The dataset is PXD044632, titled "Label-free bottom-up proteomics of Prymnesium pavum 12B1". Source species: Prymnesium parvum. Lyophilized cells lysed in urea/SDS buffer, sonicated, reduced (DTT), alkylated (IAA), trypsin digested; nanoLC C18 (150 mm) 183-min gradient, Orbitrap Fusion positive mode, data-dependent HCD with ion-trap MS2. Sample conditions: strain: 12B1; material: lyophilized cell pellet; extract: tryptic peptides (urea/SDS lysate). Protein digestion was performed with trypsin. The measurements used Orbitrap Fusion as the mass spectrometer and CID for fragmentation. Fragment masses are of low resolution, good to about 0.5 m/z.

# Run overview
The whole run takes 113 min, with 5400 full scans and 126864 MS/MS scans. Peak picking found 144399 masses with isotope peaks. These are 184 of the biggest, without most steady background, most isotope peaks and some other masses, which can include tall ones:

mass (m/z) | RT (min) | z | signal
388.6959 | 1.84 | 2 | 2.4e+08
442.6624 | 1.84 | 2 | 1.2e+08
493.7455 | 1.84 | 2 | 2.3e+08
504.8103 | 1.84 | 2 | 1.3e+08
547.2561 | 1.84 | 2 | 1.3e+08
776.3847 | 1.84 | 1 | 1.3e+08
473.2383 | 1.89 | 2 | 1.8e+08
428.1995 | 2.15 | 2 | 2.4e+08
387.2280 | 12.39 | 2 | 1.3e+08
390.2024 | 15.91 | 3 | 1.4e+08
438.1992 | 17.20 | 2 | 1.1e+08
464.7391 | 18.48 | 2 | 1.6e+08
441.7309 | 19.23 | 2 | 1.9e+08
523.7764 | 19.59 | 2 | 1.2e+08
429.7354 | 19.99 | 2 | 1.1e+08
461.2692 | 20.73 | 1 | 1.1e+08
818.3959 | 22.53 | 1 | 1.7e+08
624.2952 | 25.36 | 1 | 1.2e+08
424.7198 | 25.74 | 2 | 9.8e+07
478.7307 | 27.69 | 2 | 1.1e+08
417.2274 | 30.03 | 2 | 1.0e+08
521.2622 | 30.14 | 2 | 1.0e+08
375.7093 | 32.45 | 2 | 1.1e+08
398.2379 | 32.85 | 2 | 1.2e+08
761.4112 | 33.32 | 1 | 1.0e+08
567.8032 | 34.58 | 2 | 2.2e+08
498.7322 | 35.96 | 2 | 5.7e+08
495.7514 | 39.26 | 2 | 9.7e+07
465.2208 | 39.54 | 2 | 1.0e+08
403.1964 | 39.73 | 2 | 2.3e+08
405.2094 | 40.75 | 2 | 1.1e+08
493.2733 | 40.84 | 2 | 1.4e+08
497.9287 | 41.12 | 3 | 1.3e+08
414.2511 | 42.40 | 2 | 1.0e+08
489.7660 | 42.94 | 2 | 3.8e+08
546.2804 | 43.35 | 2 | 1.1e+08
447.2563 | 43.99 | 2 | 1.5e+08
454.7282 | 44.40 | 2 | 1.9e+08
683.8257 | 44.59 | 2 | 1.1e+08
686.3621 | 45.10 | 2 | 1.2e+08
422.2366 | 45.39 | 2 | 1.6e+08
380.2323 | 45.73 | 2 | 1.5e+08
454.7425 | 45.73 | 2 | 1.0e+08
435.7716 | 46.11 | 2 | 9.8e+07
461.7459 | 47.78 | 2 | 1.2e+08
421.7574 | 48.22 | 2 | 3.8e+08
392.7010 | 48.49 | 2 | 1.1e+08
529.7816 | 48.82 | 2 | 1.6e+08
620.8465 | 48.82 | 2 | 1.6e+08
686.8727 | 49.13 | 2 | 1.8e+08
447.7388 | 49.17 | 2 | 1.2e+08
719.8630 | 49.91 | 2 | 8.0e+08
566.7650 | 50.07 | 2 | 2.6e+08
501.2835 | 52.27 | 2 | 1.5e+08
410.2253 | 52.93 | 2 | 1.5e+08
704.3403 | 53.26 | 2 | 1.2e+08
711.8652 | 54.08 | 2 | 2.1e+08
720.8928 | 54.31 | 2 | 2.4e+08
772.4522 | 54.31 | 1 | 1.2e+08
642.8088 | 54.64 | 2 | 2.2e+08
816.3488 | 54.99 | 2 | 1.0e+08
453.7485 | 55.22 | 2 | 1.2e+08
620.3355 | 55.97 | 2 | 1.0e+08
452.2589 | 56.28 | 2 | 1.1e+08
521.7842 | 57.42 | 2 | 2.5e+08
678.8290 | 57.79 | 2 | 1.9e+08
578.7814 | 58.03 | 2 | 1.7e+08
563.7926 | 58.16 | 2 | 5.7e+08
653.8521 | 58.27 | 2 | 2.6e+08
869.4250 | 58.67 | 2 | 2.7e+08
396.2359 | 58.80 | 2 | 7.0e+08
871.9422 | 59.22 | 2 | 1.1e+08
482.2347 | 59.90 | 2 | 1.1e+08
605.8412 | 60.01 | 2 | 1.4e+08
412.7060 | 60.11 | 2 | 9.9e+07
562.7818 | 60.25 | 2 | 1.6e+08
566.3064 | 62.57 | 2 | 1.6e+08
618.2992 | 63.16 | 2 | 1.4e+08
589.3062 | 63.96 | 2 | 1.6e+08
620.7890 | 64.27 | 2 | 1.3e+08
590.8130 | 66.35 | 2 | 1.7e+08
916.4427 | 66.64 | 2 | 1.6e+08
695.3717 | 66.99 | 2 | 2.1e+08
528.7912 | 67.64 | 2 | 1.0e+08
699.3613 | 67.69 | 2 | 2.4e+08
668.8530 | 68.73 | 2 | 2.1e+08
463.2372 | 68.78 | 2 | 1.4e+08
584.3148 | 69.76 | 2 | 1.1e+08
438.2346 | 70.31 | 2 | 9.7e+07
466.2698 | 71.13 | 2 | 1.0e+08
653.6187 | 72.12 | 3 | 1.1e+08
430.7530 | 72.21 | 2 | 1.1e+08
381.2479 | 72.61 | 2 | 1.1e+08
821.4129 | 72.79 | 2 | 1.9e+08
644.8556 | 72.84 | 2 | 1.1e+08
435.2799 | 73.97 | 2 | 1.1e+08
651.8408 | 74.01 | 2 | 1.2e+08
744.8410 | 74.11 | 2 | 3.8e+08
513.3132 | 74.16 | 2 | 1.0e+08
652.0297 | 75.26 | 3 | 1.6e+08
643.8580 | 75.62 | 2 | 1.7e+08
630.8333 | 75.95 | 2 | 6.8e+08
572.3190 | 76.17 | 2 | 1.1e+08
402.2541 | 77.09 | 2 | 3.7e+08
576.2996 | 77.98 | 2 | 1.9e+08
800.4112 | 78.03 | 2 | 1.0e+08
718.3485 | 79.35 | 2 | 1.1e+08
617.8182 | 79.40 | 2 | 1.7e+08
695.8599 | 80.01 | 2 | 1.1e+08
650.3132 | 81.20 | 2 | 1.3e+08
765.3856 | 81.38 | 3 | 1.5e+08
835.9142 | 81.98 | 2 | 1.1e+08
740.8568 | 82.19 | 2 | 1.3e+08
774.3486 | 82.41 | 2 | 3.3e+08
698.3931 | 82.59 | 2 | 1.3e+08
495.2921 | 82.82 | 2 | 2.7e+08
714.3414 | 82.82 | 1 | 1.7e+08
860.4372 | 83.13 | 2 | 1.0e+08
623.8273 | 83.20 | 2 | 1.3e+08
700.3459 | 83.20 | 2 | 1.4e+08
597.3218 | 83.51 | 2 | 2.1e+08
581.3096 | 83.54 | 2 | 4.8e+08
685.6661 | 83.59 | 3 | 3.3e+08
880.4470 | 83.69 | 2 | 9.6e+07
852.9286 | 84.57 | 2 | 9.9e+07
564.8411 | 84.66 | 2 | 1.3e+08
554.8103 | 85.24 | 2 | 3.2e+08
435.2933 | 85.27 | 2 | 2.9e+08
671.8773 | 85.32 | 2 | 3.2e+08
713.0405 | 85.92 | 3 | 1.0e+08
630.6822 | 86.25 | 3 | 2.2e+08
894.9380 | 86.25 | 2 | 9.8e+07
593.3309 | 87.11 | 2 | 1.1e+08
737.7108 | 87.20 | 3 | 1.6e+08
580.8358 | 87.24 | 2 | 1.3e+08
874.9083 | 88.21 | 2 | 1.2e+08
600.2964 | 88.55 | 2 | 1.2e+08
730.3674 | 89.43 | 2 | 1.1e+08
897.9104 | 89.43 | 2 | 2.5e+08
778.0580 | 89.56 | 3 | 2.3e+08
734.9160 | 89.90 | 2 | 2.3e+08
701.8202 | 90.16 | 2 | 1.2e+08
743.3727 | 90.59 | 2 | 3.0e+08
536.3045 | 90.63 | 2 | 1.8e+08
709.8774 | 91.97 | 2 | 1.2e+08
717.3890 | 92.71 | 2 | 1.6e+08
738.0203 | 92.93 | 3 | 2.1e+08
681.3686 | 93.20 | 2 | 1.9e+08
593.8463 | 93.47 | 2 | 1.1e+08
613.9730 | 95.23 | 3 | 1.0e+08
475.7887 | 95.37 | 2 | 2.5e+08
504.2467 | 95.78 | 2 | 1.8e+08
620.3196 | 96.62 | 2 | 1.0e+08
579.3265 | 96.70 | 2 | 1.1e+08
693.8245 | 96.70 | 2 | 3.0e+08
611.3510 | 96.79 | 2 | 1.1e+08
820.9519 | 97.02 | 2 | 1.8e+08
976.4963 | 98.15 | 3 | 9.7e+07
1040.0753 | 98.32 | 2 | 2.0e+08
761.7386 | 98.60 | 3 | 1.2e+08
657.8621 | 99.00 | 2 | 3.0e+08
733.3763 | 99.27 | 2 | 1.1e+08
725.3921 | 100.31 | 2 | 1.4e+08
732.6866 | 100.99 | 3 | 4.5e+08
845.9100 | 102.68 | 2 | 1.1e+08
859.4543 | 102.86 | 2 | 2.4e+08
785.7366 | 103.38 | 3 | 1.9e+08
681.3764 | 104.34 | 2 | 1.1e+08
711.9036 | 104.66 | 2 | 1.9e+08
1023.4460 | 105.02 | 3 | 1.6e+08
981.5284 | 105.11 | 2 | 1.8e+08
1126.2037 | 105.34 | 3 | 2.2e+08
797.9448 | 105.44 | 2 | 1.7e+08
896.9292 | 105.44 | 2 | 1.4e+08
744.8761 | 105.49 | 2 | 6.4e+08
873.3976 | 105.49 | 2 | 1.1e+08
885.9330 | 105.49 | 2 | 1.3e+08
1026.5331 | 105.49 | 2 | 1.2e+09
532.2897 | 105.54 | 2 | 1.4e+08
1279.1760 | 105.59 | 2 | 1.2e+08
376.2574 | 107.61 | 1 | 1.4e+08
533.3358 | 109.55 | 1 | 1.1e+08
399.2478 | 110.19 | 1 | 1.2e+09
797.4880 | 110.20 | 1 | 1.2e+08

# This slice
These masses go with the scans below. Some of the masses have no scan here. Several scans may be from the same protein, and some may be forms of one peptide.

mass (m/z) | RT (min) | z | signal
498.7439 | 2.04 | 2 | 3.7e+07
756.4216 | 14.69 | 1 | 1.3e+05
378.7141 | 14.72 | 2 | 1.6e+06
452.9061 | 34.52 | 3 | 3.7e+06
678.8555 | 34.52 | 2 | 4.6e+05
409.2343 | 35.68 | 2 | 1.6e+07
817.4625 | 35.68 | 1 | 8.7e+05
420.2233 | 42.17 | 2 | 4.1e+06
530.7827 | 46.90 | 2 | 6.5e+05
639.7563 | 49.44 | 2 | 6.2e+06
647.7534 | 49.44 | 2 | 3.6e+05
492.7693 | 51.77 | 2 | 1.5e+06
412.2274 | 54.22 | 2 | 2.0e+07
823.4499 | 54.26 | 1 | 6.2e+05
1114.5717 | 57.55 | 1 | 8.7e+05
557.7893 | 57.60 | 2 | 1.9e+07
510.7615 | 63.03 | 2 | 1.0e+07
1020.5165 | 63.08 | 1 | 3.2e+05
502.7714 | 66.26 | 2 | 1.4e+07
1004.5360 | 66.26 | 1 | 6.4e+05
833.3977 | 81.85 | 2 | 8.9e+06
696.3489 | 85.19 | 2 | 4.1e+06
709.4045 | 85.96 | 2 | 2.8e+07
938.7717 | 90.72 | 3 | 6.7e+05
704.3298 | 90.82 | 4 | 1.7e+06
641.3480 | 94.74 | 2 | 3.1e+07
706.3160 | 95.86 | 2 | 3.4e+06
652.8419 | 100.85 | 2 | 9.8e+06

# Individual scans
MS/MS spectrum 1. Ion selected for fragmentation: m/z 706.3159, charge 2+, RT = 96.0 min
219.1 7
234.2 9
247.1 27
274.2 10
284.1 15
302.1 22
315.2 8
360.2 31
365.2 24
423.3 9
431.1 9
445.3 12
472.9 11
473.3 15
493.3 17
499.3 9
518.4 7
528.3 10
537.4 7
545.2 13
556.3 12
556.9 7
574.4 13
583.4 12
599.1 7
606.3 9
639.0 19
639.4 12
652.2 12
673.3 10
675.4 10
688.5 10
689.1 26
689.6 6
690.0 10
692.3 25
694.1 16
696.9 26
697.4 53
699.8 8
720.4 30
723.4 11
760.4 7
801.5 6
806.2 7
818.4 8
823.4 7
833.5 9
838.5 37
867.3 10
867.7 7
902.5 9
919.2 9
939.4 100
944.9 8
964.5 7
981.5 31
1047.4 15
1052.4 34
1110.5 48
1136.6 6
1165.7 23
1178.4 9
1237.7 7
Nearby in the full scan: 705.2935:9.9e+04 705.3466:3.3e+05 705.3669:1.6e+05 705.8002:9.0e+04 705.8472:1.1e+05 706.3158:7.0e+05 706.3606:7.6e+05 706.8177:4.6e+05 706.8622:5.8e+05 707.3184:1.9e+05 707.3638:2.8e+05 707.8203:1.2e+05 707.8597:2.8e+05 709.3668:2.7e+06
Ranked matches: {"DWENFNLQMSK": 0.99}
From: Uncharacterized protein (AB1Y20_002822, A0AB34JBV4)
Fragment matches: 234.2 = y2; 274.2 = a2; 284.1 = b2-H2O; 302.1 = b2; 365.2 = y3; 431.1 = b3; 493.3 = y4; 528.3 = b4-NH3; 545.2 = b4; 606.3 = y5; 692.3 = b5; 697.4 = parent-H2O^2; 720.4 = y6; 867.3 = y7; 964.5 = y8-NH3; 981.5 = y8; 1047.4 = b8; 1110.5 = y9; 1178.4 = b9

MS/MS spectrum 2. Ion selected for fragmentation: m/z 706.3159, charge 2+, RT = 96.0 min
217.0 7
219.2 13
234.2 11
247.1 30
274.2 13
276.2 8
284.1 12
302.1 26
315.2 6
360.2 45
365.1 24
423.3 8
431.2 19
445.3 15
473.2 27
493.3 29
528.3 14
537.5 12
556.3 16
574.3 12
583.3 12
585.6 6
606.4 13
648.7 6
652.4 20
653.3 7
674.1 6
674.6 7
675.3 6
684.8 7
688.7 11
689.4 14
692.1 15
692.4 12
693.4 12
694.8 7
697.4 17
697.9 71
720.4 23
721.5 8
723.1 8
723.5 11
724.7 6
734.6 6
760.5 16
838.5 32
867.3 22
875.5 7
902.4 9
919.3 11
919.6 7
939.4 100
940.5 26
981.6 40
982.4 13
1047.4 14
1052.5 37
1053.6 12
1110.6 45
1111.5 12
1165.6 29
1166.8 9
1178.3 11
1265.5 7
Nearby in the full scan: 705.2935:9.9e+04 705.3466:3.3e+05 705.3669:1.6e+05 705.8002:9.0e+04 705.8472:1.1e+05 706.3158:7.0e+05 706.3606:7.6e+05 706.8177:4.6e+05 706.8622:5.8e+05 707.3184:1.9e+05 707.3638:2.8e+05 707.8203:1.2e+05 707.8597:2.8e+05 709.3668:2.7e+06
Same precursor as scan 1 and at about the same time. The peaks in common include that scan's y2, y3, y4, y5, y6, y7, y8 and y9.
Ranked matches: {"DWENFNLQMSK": 0.99}
From: Uncharacterized protein (AB1Y20_002822, A0AB34JBV4)
Fragment matches: 217.0 = y2-NH3; 234.2 = y2; 274.2 = a2; 284.1 = b2-H2O; 302.1 = b2; 365.1 = y3; 431.2 = b3; 493.3 = y4; 528.3 = b4-NH3; 606.4 = y5; 648.7 = y10^2; 675.3 = b5-NH3; 697.4 = parent-H2O^2; 720.4 = y6; 721.5 = y6 13C; 867.3 = y7; 902.4 = b7-NH3; 919.3 = b7; 981.6 = y8; 1047.4 = b8; 1110.6 = y9; 1111.5 = y9 13C; 1265.5 = b10

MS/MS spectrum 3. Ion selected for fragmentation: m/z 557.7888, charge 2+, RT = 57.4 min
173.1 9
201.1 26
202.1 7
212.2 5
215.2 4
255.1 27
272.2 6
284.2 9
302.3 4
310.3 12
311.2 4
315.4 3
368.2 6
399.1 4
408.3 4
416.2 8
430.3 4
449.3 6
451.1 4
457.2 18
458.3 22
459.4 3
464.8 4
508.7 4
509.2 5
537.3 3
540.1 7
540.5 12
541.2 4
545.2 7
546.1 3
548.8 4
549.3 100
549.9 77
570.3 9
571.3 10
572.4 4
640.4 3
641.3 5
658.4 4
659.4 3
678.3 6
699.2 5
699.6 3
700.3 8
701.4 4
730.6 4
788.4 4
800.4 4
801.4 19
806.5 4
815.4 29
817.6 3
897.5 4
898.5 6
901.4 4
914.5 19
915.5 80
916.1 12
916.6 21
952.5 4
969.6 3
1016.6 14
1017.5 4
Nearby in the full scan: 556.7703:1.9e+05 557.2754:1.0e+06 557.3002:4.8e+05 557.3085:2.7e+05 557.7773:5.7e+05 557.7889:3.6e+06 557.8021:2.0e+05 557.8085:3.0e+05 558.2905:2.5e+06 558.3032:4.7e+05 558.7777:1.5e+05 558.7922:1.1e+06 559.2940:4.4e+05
Ranked matches: {"VTNTEIFYK": 0.99}
From: Clathrin heavy chain (AB1Y20_005212, A0AB34J4Q6)
Fragment matches: 173.1 = a2; 201.1 = b2; 310.3 = y2; 399.1 = b4-NH3; 416.2 = b4; 457.2 = y3; 545.2 = b5; 546.1 = b5 13C; 548.8 = parent-H2O^2; 570.3 = y4; 641.3 = b6-NH3; 658.4 = b6; 788.4 = b7-NH3; 800.4 = y6; 897.5 = y7-NH3; 914.5 = y7

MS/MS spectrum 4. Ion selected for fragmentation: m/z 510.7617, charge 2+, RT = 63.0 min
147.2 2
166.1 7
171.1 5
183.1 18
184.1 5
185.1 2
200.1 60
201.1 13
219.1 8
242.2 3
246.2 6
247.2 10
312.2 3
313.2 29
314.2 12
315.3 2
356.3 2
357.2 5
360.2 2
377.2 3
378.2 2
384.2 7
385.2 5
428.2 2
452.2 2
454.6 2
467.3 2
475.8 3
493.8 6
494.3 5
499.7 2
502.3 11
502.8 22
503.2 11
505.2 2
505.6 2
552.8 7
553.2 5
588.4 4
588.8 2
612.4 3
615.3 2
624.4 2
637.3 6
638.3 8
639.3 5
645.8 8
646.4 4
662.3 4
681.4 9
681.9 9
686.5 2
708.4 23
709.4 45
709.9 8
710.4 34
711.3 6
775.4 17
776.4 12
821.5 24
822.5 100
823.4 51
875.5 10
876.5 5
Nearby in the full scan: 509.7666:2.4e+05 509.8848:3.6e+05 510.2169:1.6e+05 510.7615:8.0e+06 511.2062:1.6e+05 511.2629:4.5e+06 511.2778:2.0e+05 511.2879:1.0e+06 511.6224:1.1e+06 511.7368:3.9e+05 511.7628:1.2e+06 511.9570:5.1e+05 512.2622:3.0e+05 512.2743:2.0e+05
Ranked matches: {"AQLAEMMVK": 0.99}
From: Clathrin heavy chain (AB1Y20_005212, A0AB34J4Q6)
Fragment matches: 147.2 = y1; 183.1 = b2-NH3; 200.1 = b2; 246.2 = y2; 313.2 = b3; 360.2 = y3-NH3; 377.2 = y3; 384.2 = b4; 637.3 = y5; 708.4 = y6; 775.4 = b7; 821.5 = y7

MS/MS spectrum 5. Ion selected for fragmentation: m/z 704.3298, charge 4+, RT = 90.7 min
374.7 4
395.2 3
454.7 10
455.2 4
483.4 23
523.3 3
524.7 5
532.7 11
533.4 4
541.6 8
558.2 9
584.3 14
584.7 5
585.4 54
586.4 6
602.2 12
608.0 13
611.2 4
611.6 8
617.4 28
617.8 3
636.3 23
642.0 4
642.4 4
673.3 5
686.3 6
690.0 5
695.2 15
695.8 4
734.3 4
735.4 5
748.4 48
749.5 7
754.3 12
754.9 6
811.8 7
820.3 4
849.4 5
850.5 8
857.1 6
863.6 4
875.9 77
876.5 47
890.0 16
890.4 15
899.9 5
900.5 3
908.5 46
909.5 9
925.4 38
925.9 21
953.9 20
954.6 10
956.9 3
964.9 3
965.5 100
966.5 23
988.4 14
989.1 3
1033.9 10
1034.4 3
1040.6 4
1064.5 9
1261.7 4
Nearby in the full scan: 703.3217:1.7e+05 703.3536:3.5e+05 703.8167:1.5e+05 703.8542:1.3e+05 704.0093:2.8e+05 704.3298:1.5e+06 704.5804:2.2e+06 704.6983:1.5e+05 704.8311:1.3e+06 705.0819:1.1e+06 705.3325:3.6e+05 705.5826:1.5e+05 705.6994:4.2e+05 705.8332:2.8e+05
Ranked matches: {"AHDASEYQNVIHAADQVGC[Carbamidomethyl]YPELVK": 0.99}
From: Clathrin heavy chain (AB1Y20_005212, A0AB34J4Q6)
Fragment matches: 374.7 = y6^2; 395.2 = b4; 454.7 = y7^2; 483.4 = y8^2; 532.7 = y9^2; 558.2 = b10^2; 584.3 = b16^3; 585.4 = y5; 586.4 = y5 13C; 611.2 = b6; 617.4 = b17^3; 636.3 = b18^3; 748.4 = y6; 749.5 = y6 13C; 754.3 = b14^2; 811.8 = b15^2; 850.5 = y15^2; 875.9 = b16^2; 890.4 = y7-H2O or b24^3; 899.9 = y16^2; 908.5 = y7; 909.5 = y7 13C; 925.4 = b17^2; 953.9 = b18^2; 965.5 = y8; 966.5 = y8 13C; 988.4 = a9; 1033.9 = b19^2; 1064.5 = y9

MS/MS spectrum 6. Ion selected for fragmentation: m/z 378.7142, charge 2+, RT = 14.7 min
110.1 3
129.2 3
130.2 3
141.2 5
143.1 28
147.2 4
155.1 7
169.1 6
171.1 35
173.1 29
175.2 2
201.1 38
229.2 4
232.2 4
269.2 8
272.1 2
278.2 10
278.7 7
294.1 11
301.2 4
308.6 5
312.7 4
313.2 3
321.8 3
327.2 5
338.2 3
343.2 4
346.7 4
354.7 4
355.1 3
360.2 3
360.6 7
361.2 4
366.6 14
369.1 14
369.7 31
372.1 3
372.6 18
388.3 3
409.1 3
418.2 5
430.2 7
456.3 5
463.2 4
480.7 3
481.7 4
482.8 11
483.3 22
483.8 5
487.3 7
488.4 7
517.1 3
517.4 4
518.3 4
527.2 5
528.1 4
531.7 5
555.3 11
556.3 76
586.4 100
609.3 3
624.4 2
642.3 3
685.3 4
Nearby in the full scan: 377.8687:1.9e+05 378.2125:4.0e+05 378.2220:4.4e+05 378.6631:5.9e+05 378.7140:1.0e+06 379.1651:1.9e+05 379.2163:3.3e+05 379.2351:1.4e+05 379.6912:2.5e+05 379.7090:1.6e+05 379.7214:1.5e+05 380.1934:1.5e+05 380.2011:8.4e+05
Ranked matches: {"AVGVEPGK": 0.95}
From: Uncharacterized protein (AB1Y20_002822, A0AB34JBV4)
Fragment matches: 143.1 = a2; 147.2 = y1; 171.1 = b2; 294.1 = y6^2; 301.2 = y3; 327.2 = b4; 369.7 = parent-H2O^2; 430.2 = y4; 456.3 = b5; 586.4 = y6; 685.3 = y7

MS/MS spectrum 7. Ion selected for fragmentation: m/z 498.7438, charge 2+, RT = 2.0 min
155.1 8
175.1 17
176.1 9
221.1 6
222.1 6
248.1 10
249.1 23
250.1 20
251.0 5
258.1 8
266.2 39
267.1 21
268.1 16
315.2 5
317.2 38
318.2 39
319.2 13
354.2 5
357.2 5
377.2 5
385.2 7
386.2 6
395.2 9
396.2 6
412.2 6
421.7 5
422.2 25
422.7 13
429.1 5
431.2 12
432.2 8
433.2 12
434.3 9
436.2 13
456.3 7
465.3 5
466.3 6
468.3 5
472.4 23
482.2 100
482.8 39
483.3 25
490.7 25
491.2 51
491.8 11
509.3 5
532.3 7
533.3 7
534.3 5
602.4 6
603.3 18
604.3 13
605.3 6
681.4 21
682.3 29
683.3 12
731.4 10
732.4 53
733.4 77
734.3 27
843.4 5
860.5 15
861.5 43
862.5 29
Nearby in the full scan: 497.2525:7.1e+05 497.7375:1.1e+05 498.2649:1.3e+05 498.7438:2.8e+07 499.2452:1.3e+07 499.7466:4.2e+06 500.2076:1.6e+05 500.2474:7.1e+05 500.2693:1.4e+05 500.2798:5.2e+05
Ranked matches: {"HQEAVDAAR": 0.99}
From: Clathrin heavy chain (AB1Y20_005212, A0AB34J4Q6)
Fragment matches: 175.1 = y1; 248.1 = b2-H2O; 249.1 = b2-NH3; 266.2 = b2; 317.2 = y3; 377.2 = b3-H2O; 395.2 = b3; 466.3 = b4; 602.4 = y6; 731.4 = y7; 733.4 = b7-H2O

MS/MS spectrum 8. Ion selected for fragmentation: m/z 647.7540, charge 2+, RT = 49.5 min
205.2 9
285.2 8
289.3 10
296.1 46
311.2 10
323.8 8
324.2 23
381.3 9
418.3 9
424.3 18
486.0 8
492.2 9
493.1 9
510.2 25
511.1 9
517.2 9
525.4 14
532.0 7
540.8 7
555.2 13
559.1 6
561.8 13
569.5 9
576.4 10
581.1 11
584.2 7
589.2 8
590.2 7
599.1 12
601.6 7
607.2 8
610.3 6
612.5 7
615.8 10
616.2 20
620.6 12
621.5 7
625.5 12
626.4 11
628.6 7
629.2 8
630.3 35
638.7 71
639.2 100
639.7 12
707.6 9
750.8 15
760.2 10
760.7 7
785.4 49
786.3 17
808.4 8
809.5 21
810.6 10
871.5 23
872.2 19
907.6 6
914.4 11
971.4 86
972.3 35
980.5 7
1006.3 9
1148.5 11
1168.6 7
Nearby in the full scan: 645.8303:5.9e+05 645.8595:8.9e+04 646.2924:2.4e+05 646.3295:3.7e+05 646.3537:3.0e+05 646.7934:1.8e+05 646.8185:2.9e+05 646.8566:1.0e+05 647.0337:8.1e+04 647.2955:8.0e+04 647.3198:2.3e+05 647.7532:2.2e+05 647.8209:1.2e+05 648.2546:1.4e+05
Ranked matches: {"C[Carbamidomethyl]YGEGM[Oxidation]YEAAK": 0.99}
From: Clathrin heavy chain (AB1Y20_005212, A0AB34J4Q6)
Fragment matches: 289.3 = y3; 296.1 = a2; 324.2 = b2; 418.3 = y4; 492.2 = b4-H2O; 510.2 = b4; 511.1 = b4 13C; 639.2 = parent-H2O^2; 785.4 = y7; 786.3 = y7 13C; 914.4 = y8; 971.4 = y9; 972.3 = y9 13C; 1006.3 = b8; 1148.5 = b10

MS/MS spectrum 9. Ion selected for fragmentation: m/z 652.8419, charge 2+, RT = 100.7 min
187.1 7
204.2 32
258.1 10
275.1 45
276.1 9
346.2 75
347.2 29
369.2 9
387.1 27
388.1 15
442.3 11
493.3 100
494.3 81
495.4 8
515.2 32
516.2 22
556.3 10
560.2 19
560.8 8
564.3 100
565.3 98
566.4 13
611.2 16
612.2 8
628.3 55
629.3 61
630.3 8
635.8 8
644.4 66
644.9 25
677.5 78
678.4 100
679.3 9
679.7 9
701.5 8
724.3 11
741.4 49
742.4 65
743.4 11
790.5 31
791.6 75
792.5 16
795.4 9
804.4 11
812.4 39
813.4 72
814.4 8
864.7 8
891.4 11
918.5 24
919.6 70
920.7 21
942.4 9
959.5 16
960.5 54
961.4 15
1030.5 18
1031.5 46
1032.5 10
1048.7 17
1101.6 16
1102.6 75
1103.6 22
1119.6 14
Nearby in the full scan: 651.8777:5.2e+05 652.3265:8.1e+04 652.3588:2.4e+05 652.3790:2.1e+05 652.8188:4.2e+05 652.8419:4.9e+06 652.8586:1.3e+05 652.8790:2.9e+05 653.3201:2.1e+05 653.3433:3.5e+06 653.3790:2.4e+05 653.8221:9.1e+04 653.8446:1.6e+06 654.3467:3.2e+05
Ranked matches: {"ADAEQLLAFAAGK": 0.99}
From: Uncharacterized protein (AB1Y20_002822, A0AB34JBV4)
Fragment matches: 187.1 = b2; 204.2 = y2; 258.1 = b3; 275.1 = y3; 346.2 = y4; 369.2 = b4-H2O; 387.1 = b4; 493.3 = y5; 515.2 = b5; 564.3 = y6; 611.2 = b6-NH3; 612.2 = b6-NH3 13C; 628.3 = b6; 677.5 = y7; 724.3 = b7-NH3; 741.4 = b7; 790.5 = y8; 795.4 = b8-NH3; 812.4 = b8; 918.5 = y9; 942.4 = b9-NH3; 959.5 = b9; 1030.5 = b10; 1101.6 = b11

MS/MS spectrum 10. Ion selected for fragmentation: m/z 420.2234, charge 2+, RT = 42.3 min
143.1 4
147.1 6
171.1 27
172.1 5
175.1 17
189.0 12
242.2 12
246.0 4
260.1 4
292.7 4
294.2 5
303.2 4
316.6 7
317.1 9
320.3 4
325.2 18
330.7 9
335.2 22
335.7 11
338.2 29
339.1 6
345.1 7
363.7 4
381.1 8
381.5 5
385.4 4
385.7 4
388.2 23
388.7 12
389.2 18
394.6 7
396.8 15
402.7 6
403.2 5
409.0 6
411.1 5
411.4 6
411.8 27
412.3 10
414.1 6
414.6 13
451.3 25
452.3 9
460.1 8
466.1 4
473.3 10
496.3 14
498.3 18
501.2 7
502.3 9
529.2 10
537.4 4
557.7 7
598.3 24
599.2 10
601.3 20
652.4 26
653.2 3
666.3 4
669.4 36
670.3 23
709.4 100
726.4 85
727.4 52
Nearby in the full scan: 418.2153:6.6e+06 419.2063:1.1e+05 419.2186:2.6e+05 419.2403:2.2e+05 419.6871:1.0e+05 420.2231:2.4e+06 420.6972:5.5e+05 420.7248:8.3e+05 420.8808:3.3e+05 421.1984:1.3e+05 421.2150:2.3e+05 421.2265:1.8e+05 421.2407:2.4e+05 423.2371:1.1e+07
Ranked matches: {"IGAM[Oxidation]LYR": 0.99}
From: Clathrin heavy chain (AB1Y20_005212, A0AB34J4Q6)
Fragment matches: 143.1 = a2; 171.1 = b2; 175.1 = y1; 242.2 = b3; 320.3 = y2-H2O; 335.2 = y5^2; 338.2 = y2; 451.3 = y3; 452.3 = y3 13C; 502.3 = b5; 598.3 = y4; 599.2 = y4 13C; 652.4 = y5-NH3; 653.2 = y5-NH3 13C; 669.4 = y5; 709.4 = y6-NH3; 726.4 = y6; 727.4 = y6 13C

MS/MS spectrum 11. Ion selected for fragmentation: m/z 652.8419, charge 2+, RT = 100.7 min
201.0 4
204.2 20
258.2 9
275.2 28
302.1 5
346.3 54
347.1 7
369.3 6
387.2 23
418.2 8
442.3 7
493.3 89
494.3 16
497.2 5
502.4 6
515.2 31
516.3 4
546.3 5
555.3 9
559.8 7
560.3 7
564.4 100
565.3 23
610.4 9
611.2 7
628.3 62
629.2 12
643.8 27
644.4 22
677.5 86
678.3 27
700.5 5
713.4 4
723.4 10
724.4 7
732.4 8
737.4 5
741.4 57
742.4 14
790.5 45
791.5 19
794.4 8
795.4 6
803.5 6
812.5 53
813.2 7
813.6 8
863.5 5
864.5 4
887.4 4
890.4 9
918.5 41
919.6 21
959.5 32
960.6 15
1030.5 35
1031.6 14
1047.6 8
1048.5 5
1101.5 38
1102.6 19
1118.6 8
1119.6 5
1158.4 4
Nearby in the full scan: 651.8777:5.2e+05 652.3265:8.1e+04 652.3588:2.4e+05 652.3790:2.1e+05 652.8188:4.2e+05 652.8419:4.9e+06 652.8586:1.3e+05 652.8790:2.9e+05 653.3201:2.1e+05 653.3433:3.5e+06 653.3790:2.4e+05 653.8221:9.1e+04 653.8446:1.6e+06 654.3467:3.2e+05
Same precursor as scan 9 and at about the same time. Recurring here: that scan's y2, y3, y4, y5, y6, y7, y8 and y9.
Ranked matches: {"ADAEQLLAFAAGK": 0.99}
From: Uncharacterized protein (AB1Y20_002822, A0AB34JBV4)
Fragment matches: 204.2 = y2; 258.2 = b3; 275.2 = y3; 346.3 = y4; 369.3 = b4-H2O; 387.2 = b4; 493.3 = y5; 494.3 = y5 13C; 497.2 = b5-H2O; 515.2 = b5; 516.3 = b5 13C; 546.3 = y6-H2O; 559.8 = y11^2; 564.4 = y6; 565.3 = y6 13C; 610.4 = b6-H2O; 628.3 = b6; 629.2 = b6 13C; 643.8 = parent-H2O^2; 677.5 = y7; 678.3 = y7 13C; 713.4 = a7; 723.4 = b7-H2O; 741.4 = b7; 742.4 = b7 13C; 790.5 = y8; 791.5 = y8 13C; 794.4 = b8-H2O; 812.5 = b8; 918.5 = y9; 919.6 = y9 13C; 959.5 = b9; 960.6 = b9 13C; 1030.5 = b10; 1031.6 = b10 13C; 1047.6 = y10; 1048.5 = y10 13C; 1101.5 = b11; 1102.6 = b11 13C; 1118.6 = y11; 1119.6 = y11 13C

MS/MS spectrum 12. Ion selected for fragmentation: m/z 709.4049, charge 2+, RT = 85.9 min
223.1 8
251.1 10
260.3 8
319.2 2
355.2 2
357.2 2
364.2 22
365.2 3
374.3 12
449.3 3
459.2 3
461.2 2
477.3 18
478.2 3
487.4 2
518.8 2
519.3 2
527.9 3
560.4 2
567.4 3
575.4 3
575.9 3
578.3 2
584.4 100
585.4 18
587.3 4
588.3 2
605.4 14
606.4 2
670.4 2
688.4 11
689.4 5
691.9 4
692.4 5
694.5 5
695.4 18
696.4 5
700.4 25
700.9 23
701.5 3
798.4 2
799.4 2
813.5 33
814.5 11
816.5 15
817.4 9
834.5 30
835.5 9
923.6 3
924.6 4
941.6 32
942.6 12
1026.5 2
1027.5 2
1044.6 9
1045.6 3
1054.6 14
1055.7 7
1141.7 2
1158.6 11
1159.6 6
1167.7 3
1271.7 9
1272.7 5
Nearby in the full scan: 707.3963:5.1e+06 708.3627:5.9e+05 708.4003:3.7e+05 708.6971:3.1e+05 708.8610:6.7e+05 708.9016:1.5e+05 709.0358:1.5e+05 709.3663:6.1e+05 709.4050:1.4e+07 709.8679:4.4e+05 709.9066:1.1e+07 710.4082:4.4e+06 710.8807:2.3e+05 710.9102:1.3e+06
Ranked matches: {"SYLLQTQPLNIK": 0.99}
From: Clathrin heavy chain (AB1Y20_005212, A0AB34J4Q6)
Fragment matches: 223.1 = a2; 251.1 = b2; 260.3 = y2; 357.2 = y3-NH3; 364.2 = b3; 365.2 = b3 13C; 374.3 = y3; 449.3 = a4; 459.2 = b4-H2O; 477.3 = b4; 478.2 = b4 13C; 487.4 = y4; 527.9 = y9^2; 567.4 = y5-NH3; 584.4 = y5; 585.4 = y5 13C; 587.3 = b5-H2O; 605.4 = b5; 606.4 = b5 13C; 688.4 = b6-H2O; 694.5 = y6-H2O; 695.4 = y6-NH3; 696.4 = y6-NH3 13C; 700.4 = parent-H2O^2; 813.5 = y7; 814.5 = y7 13C; 816.5 = b7-H2O; 834.5 = b7; 835.5 = b7 13C; 923.6 = y8-H2O; 924.6 = y8-NH3; 941.6 = y8; 942.6 = y8 13C; 1026.5 = b9-H2O; 1044.6 = b9; 1045.6 = b9 13C; 1054.6 = y9; 1055.7 = y9 13C; 1141.7 = b10-NH3; 1158.6 = b10; 1159.6 = b10 13C; 1167.7 = y10; 1271.7 = b11; 1272.7 = b11 13C

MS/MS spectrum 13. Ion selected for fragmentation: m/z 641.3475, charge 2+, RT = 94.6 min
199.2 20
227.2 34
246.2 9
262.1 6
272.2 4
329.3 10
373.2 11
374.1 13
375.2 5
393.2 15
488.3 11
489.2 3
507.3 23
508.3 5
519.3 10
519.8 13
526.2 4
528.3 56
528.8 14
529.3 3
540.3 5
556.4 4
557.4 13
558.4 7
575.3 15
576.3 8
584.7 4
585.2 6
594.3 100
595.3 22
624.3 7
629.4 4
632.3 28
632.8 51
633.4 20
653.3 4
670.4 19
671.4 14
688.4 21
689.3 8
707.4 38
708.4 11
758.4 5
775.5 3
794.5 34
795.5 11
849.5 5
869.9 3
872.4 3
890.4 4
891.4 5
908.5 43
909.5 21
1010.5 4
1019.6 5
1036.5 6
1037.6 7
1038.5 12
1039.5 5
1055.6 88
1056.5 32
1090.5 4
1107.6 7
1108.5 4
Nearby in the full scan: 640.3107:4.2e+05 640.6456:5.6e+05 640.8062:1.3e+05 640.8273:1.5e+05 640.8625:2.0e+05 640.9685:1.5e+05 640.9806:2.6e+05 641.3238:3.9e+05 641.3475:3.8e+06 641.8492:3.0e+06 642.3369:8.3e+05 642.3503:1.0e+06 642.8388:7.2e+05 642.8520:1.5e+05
Ranked matches: {"ILFNSISNFAR": 0.99}
From: Clathrin heavy chain (AB1Y20_005212, A0AB34J4Q6)
Fragment matches: 199.2 = a2; 227.2 = b2; 246.2 = y2; 374.1 = b3; 393.2 = y3; 488.3 = b4; 507.3 = y4; 508.3 = y4 13C; 519.3 = y9-H2O^2; 528.3 = y9^2; 557.4 = b5-H2O; 575.3 = b5; 584.7 = y10^2; 594.3 = y5; 595.3 = y5 13C; 632.8 = parent-H2O^2; 670.4 = b6-H2O; 688.4 = b6; 707.4 = y6; 708.4 = y6 13C; 758.4 = b7-NH3; 775.5 = b7; 794.5 = y7; 795.5 = y7 13C; 872.4 = b8-NH3; 890.4 = y8-H2O; 891.4 = y8-NH3; 908.5 = y8; 909.5 = y8 13C; 1019.6 = b9-NH3; 1036.5 = b9; 1037.6 = y9-H2O; 1038.5 = y9-NH3; 1039.5 = y9-NH3 13C; 1055.6 = y9; 1056.5 = y9 13C; 1107.6 = b10; 1108.5 = b10 13C

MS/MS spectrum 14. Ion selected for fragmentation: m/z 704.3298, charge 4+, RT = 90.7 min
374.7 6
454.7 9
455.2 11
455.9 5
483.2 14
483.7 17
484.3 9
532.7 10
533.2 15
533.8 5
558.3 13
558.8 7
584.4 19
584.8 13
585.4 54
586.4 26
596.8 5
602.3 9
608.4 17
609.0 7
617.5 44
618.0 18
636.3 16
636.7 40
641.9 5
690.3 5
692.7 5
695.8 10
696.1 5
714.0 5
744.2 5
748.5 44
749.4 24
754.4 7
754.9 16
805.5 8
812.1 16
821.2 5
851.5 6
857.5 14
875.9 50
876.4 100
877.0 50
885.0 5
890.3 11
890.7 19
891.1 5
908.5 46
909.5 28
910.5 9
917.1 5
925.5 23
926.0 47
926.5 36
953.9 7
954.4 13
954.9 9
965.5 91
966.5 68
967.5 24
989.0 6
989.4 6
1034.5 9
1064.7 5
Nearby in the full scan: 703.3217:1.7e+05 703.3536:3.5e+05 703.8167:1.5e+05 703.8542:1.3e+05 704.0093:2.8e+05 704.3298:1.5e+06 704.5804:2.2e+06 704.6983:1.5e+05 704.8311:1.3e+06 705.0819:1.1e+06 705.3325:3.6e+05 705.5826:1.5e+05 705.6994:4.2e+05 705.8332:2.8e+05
Same precursor as scan 5 and at about the same time. Recurring here: scan 5's b18^3, y5, y6, y6^2, y7, y7^2, y8 and y9.
Ranked matches: {"AHDASEYQNVIHAADQVGC[Carbamidomethyl]YPELVK": 0.90}
From: Clathrin heavy chain (AB1Y20_005212, A0AB34J4Q6)
Fragment matches: 374.7 = y6^2; 454.7 = y7^2; 558.3 = b10^2; 585.4 = y5; 586.4 = y5 13C; 596.8 = y10^2; 617.5 = b17^3; 636.7 = b18^3; 748.5 = y6; 749.4 = y6 13C; 754.4 = b14^2; 812.1 = b15^2; 875.9 = b16^2; 908.5 = y7; 909.5 = y7 13C; 925.5 = b17^2; 954.4 = b18^2; 965.5 = y8; 966.5 = y8 13C; 1064.7 = y9

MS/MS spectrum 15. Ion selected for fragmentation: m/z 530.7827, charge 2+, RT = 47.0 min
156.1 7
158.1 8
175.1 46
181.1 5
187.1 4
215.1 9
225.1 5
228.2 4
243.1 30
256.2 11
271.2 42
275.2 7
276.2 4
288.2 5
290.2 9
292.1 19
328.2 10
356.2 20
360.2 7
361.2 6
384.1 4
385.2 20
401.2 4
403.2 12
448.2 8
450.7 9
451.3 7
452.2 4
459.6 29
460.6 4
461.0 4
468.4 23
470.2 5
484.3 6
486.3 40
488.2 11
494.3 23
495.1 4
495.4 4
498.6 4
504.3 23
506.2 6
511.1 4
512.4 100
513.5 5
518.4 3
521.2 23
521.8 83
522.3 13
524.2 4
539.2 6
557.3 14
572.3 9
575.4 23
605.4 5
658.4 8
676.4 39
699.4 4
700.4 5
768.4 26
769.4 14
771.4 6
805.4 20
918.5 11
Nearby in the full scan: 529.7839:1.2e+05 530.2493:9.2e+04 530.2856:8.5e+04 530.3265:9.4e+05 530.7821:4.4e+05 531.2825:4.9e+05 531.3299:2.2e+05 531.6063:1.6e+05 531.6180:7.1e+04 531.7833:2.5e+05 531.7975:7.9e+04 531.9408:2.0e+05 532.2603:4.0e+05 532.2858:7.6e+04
Ranked matches: {"AALETATLDR": 0.99}
From: Uncharacterized protein (AB1Y20_017257, A0AB34JMW7)
Fragment matches: 158.1 = y1-NH3; 175.1 = y1; 228.2 = a3; 256.2 = b3; 288.2 = y5^2; 290.2 = y2; 385.2 = b4; 403.2 = y3; 486.3 = b5; 504.3 = y4; 521.8 = parent-H2O^2; 539.2 = b6-H2O; 557.3 = b6; 575.4 = y5; 658.4 = b7; 676.4 = y6; 771.4 = b8; 805.4 = y7; 918.5 = y8

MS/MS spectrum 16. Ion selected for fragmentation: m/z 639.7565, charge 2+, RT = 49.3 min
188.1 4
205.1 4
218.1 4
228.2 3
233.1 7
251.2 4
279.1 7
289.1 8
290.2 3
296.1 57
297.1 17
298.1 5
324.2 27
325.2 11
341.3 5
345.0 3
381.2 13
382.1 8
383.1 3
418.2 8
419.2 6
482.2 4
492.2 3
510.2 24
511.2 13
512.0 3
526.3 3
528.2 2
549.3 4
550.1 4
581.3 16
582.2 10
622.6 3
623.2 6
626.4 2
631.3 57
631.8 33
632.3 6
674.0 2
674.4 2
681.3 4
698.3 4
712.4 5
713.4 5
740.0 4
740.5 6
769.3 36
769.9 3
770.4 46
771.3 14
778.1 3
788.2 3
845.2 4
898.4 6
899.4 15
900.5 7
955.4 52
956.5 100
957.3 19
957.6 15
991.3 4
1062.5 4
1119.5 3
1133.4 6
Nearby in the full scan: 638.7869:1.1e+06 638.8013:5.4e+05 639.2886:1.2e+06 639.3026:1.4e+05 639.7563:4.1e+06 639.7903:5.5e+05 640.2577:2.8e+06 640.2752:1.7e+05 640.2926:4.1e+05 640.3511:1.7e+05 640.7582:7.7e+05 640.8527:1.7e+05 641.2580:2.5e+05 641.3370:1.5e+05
Compared with scan 8, this peptide measures about 16.00 Da lighter. Recurring here: scan 8's b2, b4, y3 and y4. Moved by the same mass: that scan's y7 to 769.3, y8 to 898.4, y9 to 955.4.
Ranked matches: {"C[Carbamidomethyl]YGEGMYEAAK": 0.99}
From: Clathrin heavy chain (AB1Y20_005212, A0AB34J4Q6)
Fragment matches: 218.1 = y2; 289.1 = y3; 296.1 = a2; 324.2 = b2; 381.2 = b3; 418.2 = y4; 482.2 = a4; 492.2 = b4-H2O; 510.2 = b4; 581.3 = y5; 698.3 = b6; 712.4 = y6; 769.3 = y7; 898.4 = y8; 955.4 = y9

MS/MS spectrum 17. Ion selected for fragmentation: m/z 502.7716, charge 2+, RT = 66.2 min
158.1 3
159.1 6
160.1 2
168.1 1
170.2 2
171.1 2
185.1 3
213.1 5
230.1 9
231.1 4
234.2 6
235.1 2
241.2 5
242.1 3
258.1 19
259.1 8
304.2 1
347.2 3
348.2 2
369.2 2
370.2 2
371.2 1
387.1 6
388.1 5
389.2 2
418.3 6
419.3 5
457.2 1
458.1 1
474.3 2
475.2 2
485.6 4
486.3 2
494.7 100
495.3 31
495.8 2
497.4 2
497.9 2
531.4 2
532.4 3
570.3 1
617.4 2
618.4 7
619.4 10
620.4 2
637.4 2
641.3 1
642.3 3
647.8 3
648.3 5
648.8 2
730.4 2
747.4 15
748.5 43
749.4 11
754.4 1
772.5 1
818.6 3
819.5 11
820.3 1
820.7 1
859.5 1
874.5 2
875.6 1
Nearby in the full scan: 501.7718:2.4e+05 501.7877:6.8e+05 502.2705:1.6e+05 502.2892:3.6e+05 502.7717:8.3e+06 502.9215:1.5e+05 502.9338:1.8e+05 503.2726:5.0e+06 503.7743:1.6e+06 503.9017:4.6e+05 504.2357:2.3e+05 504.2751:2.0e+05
Ranked matches: {"WAESIALSK": 0.99}
From: Clathrin heavy chain (AB1Y20_005212, A0AB34J4Q6)
Fragment matches: 230.1 = a2; 234.2 = y2; 258.1 = b2; 347.2 = y3; 387.1 = b3; 418.3 = y4; 474.3 = b4; 494.7 = parent-NH3^2; 618.4 = y6; 747.4 = y7; 818.6 = y8

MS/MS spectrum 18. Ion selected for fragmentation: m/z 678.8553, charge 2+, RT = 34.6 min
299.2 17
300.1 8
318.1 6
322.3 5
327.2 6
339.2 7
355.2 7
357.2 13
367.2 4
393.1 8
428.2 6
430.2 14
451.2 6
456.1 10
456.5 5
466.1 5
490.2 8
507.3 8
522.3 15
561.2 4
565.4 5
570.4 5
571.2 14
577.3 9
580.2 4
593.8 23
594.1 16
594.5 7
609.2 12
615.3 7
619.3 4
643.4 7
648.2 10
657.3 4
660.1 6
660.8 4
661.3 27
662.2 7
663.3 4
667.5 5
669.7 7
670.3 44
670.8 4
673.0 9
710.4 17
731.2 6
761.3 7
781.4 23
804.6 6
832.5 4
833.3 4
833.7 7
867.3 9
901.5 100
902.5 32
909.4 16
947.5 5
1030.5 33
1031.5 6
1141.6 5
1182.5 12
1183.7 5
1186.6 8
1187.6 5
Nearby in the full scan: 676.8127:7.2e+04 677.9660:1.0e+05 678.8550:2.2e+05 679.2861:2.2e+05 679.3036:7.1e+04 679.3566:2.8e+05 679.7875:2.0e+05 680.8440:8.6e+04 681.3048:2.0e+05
Compared with scan 6, the neutral mass is about 600.28 Da heavier. Shared peaks include scan 6's b4 and b5. Moved by the same mass: scan 6's y3 to 901.5 (y8 here), y4 to 1030.5 (y9 here), y6 to 1186.6 (y11 here).
Ranked matches: {"AVGVEPGKESIDR": 0.99}
From: Uncharacterized protein (AB1Y20_002822, A0AB34JBV4)
Fragment matches: 299.2 = a4; 327.2 = b4; 428.2 = a5; 451.2 = y8^2; 456.1 = b5; 490.2 = y4; 565.4 = y10^2; 593.8 = y11^2; 619.3 = y5; 643.4 = y12^2; 710.4 = a8; 867.3 = b9; 901.5 = y8; 902.5 = y8 13C; 1030.5 = y9; 1031.5 = y9 13C; 1182.5 = b12; 1183.7 = b12 13C; 1186.6 = y11; 1187.6 = y11 13C

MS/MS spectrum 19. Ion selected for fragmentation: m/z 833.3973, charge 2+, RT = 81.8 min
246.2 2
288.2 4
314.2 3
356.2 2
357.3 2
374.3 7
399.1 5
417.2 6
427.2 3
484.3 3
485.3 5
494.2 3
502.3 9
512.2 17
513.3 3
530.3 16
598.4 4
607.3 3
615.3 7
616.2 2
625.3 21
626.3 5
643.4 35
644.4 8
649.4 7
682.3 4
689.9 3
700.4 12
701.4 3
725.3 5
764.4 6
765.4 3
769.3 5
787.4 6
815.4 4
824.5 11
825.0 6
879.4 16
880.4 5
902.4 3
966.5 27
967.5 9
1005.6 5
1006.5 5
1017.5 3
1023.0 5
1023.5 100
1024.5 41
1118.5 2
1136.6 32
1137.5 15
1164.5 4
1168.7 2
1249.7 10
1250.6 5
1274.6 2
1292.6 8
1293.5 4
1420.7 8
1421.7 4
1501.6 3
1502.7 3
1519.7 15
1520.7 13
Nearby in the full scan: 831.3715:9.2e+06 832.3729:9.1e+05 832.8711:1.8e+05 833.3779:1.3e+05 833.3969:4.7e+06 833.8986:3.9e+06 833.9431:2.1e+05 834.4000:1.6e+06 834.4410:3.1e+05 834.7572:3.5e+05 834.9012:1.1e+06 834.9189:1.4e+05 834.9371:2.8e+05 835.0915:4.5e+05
Ranked matches: {"SEAELLGSDDFQQVK": 0.99}
From: Uncharacterized protein (AB1Y20_002822, A0AB34JBV4)
Fragment matches: 246.2 = y2; 288.2 = b3; 356.2 = y3-H2O; 374.3 = y3; 399.1 = b4-H2O; 417.2 = b4; 485.3 = y4-NH3; 502.3 = y4; 512.2 = b5-H2O; 530.3 = b5; 615.3 = a6; 625.3 = b6-H2O; 643.4 = b6; 644.4 = b6 13C; 649.4 = y5; 682.3 = b7-H2O; 689.9 = y12^2; 700.4 = b7; 701.4 = b7 13C; 725.3 = y13^2; 764.4 = y6; 765.4 = y6 13C; 769.3 = b8-H2O; 787.4 = b8; 824.5 = parent-H2O^2; 879.4 = y7; 880.4 = y7 13C; 902.4 = b9; 966.5 = y8; 967.5 = y8 13C; 1005.6 = y9-H2O; 1017.5 = b10; 1023.5 = y9; 1024.5 = y9 13C; 1118.5 = y10-H2O; 1136.6 = y10; 1137.5 = y10 13C; 1164.5 = b11; 1249.7 = y11; 1250.6 = y11 13C; 1274.6 = b12-H2O; 1292.6 = b12; 1293.5 = b12 13C; 1420.7 = b13; 1421.7 = b13 13C; 1501.6 = b14-H2O; 1519.7 = b14; 1520.7 = b14 13C

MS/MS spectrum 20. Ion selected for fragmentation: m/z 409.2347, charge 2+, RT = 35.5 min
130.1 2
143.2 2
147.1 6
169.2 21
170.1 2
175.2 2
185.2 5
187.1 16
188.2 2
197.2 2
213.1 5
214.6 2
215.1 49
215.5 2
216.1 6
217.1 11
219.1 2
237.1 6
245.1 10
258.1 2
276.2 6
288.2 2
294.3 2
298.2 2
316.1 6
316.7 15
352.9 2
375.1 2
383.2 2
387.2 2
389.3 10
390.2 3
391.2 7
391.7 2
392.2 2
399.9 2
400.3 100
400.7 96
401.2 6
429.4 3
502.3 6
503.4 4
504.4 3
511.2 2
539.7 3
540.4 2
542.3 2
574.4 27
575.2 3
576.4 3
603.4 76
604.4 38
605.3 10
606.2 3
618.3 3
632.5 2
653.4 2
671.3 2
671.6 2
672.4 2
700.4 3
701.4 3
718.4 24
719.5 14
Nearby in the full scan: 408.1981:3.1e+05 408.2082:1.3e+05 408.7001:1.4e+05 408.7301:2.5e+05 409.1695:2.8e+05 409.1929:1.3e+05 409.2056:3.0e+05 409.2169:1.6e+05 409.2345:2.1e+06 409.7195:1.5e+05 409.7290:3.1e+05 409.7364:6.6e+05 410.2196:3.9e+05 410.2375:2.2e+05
Ranked matches: {"VDTLIEK": 0.99}
From: Clathrin heavy chain (AB1Y20_005212, A0AB34J4Q6)
Fragment matches: 147.1 = y1; 187.1 = a2; 215.1 = b2; 276.2 = y2; 298.2 = b3-H2O; 316.1 = b3; 389.3 = y3; 390.2 = y3 13C; 400.3 = parent-H2O^2; 429.4 = b4; 502.3 = y4; 542.3 = b5; 603.4 = y5; 604.4 = y5 13C; 653.4 = b6-H2O; 700.4 = y6-H2O; 701.4 = y6-NH3; 718.4 = y6; 719.5 = y6 13C

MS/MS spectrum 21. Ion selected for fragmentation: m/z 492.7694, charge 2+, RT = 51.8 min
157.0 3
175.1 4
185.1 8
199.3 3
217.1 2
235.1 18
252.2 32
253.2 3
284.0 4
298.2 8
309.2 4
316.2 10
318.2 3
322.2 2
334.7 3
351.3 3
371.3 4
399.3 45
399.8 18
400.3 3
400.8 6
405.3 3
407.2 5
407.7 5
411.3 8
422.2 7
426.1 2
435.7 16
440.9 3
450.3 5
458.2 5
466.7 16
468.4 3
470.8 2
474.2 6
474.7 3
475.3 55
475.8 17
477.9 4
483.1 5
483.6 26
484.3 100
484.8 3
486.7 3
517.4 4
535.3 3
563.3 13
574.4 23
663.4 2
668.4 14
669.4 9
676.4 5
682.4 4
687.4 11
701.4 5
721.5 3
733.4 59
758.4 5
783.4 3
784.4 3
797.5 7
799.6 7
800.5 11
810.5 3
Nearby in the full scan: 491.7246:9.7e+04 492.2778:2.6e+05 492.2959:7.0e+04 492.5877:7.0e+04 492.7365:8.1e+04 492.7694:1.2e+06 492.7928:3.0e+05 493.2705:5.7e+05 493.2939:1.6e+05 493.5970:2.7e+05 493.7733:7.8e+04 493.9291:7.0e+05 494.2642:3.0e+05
Ranked matches: {"NHGLLQFR": 0.99}
From: Clathrin heavy chain (AB1Y20_005212, A0AB34J4Q6)
Fragment matches: 175.1 = y1; 235.1 = b2-NH3; 252.2 = b2; 309.2 = b3; 322.2 = y2; 405.3 = b4-NH3; 422.2 = b4; 435.7 = y7^2; 450.3 = y3; 484.3 = parent-H2O^2; 517.4 = b5-H2O; 535.3 = b5; 563.3 = y4; 663.4 = b6; 676.4 = y5; 733.4 = y6; 810.5 = b7

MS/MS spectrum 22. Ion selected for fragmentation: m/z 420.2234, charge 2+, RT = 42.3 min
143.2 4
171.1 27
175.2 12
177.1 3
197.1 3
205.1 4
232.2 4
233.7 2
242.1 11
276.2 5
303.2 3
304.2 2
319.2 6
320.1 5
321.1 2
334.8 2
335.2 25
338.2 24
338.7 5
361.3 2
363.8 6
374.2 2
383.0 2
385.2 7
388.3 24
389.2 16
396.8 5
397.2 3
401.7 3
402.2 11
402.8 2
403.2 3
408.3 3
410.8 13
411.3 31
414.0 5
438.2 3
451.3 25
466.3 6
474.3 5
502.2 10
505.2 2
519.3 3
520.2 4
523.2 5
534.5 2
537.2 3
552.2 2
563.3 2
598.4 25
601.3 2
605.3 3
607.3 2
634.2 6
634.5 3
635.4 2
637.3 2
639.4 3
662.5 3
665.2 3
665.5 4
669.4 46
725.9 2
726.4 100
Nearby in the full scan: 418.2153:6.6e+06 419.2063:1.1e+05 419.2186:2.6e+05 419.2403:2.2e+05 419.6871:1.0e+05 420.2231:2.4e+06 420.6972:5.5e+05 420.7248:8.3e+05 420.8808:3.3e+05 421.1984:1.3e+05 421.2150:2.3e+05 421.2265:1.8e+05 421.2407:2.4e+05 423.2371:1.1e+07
The same precursor as scan 10 and at about the same time. Recurring here: that scan's b5, y1, y2, y3, y4, y5, y5^2 and y6.
Ranked matches: {"IGAM[Oxidation]LYR": 0.99}
From: Clathrin heavy chain (AB1Y20_005212, A0AB34J4Q6)
Fragment matches: 143.2 = a2; 171.1 = b2; 175.2 = y1; 242.1 = b3; 335.2 = y5^2; 338.2 = y2; 411.3 = parent-H2O^2; 451.3 = y3; 474.3 = a5; 502.2 = b5; 598.4 = y4; 637.3 = a6; 665.5 = b6; 669.4 = y5; 726.4 = y6

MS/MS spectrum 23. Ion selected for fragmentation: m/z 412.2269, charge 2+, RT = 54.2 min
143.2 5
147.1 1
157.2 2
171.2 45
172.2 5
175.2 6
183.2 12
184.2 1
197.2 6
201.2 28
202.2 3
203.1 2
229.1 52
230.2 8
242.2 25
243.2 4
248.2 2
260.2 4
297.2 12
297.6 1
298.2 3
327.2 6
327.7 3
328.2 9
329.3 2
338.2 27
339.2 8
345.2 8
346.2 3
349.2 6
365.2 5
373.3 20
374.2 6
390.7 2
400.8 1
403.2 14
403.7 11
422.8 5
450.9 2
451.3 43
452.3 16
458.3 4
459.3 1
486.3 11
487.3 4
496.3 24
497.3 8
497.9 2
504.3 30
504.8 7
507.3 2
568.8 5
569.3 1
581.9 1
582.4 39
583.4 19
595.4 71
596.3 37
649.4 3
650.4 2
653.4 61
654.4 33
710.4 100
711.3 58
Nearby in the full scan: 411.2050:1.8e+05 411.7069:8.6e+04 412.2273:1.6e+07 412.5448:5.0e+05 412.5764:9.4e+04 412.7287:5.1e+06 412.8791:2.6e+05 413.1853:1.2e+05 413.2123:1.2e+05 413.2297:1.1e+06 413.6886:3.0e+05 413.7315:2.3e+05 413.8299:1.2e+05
Relative to scan 10, the neutral mass is about 15.99 Da lighter. Shared peaks include that scan's b2, b3, y1, y2 and y3. Shifted by that mass, divided by the ion's charge: that scan's b5 to 486.3, y4 to 582.4, y5 to 653.4, y5^2 to 327.2, y6 to 710.4.
Ranked matches: {"IGAMLYR": 0.99}
From: Clathrin heavy chain (AB1Y20_005212, A0AB34J4Q6)
Fragment matches: 143.2 = a2; 157.2 = y1-H2O; 171.2 = b2; 175.2 = y1; 242.2 = b3; 327.2 = y5^2; 338.2 = y2; 345.2 = a4; 373.3 = b4; 374.2 = b4 13C; 403.2 = parent-H2O^2; 451.3 = y3; 452.3 = y3 13C; 458.3 = a5; 486.3 = b5; 487.3 = b5 13C; 582.4 = y4; 583.4 = y4 13C; 649.4 = b6; 653.4 = y5; 654.4 = y5 13C; 710.4 = y6; 711.3 = y6 13C

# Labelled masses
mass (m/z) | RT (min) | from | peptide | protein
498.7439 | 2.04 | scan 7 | HQEAVDAAR | Clathrin heavy chain (A0AB34J4Q6)
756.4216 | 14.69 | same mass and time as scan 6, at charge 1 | AVGVEPGK | Uncharacterized protein (A0AB34JBV4)
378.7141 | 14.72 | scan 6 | AVGVEPGK | Uncharacterized protein (A0AB34JBV4)
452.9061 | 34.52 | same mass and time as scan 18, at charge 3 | AVGVEPGKESIDR | Uncharacterized protein (A0AB34JBV4)
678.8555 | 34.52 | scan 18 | AVGVEPGKESIDR | Uncharacterized protein (A0AB34JBV4)
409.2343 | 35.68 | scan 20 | VDTLIEK | Clathrin heavy chain (A0AB34J4Q6)
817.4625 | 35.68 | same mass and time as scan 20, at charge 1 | VDTLIEK | Clathrin heavy chain (A0AB34J4Q6)
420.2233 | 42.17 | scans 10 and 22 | IGAM[Oxidation]LYR | Clathrin heavy chain (A0AB34J4Q6)
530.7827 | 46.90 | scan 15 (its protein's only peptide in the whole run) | AALETATLDR | Uncharacterized protein (A0AB34JMW7) (rests on one peptide)
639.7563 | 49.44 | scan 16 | C[Carbamidomethyl]YGEGMYEAAK | Clathrin heavy chain (A0AB34J4Q6)
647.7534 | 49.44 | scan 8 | C[Carbamidomethyl]YGEGM[Oxidation]YEAAK | Clathrin heavy chain (A0AB34J4Q6)
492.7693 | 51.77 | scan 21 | NHGLLQFR | Clathrin heavy chain (A0AB34J4Q6)
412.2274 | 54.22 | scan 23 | IGAMLYR | Clathrin heavy chain (A0AB34J4Q6)
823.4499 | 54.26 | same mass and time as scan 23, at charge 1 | IGAMLYR | Clathrin heavy chain (A0AB34J4Q6)
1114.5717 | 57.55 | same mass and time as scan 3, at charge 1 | VTNTEIFYK | Clathrin heavy chain (A0AB34J4Q6)
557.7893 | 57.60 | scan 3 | VTNTEIFYK | Clathrin heavy chain (A0AB34J4Q6)
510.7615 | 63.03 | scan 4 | AQLAEMMVK | Clathrin heavy chain (A0AB34J4Q6)
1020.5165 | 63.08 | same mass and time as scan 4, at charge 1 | AQLAEMMVK | Clathrin heavy chain (A0AB34J4Q6)
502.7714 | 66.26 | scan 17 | WAESIALSK | Clathrin heavy chain (A0AB34J4Q6)
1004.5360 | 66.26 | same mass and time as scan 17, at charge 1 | WAESIALSK | Clathrin heavy chain (A0AB34J4Q6)
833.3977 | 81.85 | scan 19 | SEAELLGSDDFQQVK | Uncharacterized protein (A0AB34JBV4)
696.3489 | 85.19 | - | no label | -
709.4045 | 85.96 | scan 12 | SYLLQTQPLNIK | Clathrin heavy chain (A0AB34J4Q6)
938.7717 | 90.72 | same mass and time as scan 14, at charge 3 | AHDASEYQNVIHAADQVGC[Carbamidomethyl]YPELVK | Clathrin heavy chain (A0AB34J4Q6)
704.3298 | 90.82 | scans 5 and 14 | AHDASEYQNVIHAADQVGC[Carbamidomethyl]YPELVK | Clathrin heavy chain (A0AB34J4Q6)
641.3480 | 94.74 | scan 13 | ILFNSISNFAR | Clathrin heavy chain (A0AB34J4Q6)
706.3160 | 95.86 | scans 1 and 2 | DWENFNLQMSK | Uncharacterized protein (A0AB34JBV4)
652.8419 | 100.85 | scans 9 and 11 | ADAEQLLAFAAGK | Uncharacterized protein (A0AB34JBV4)

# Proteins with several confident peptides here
- Scans 1, 2, 6, 9, 11, 18 and 19: 5 peptides of Uncharacterized protein (AB1Y20_002822, A0AB34JBV4). These scans cover residues 126-153, 173-185 and 201-211 of its 258 residues.
- Scans 3, 4, 5, 7, 8, 10, 12, 13, 14, 16, 17, 20, 21, 22 and 23: 11 peptides of Clathrin heavy chain (AB1Y20_005212, A0AB34J4Q6). These scans cover residues 515-523, 532-556, 606-627, 638-646, 799-807, 851-862, 902-909, 911-917, 922-930 and 1011-1017 of its 1069 residues.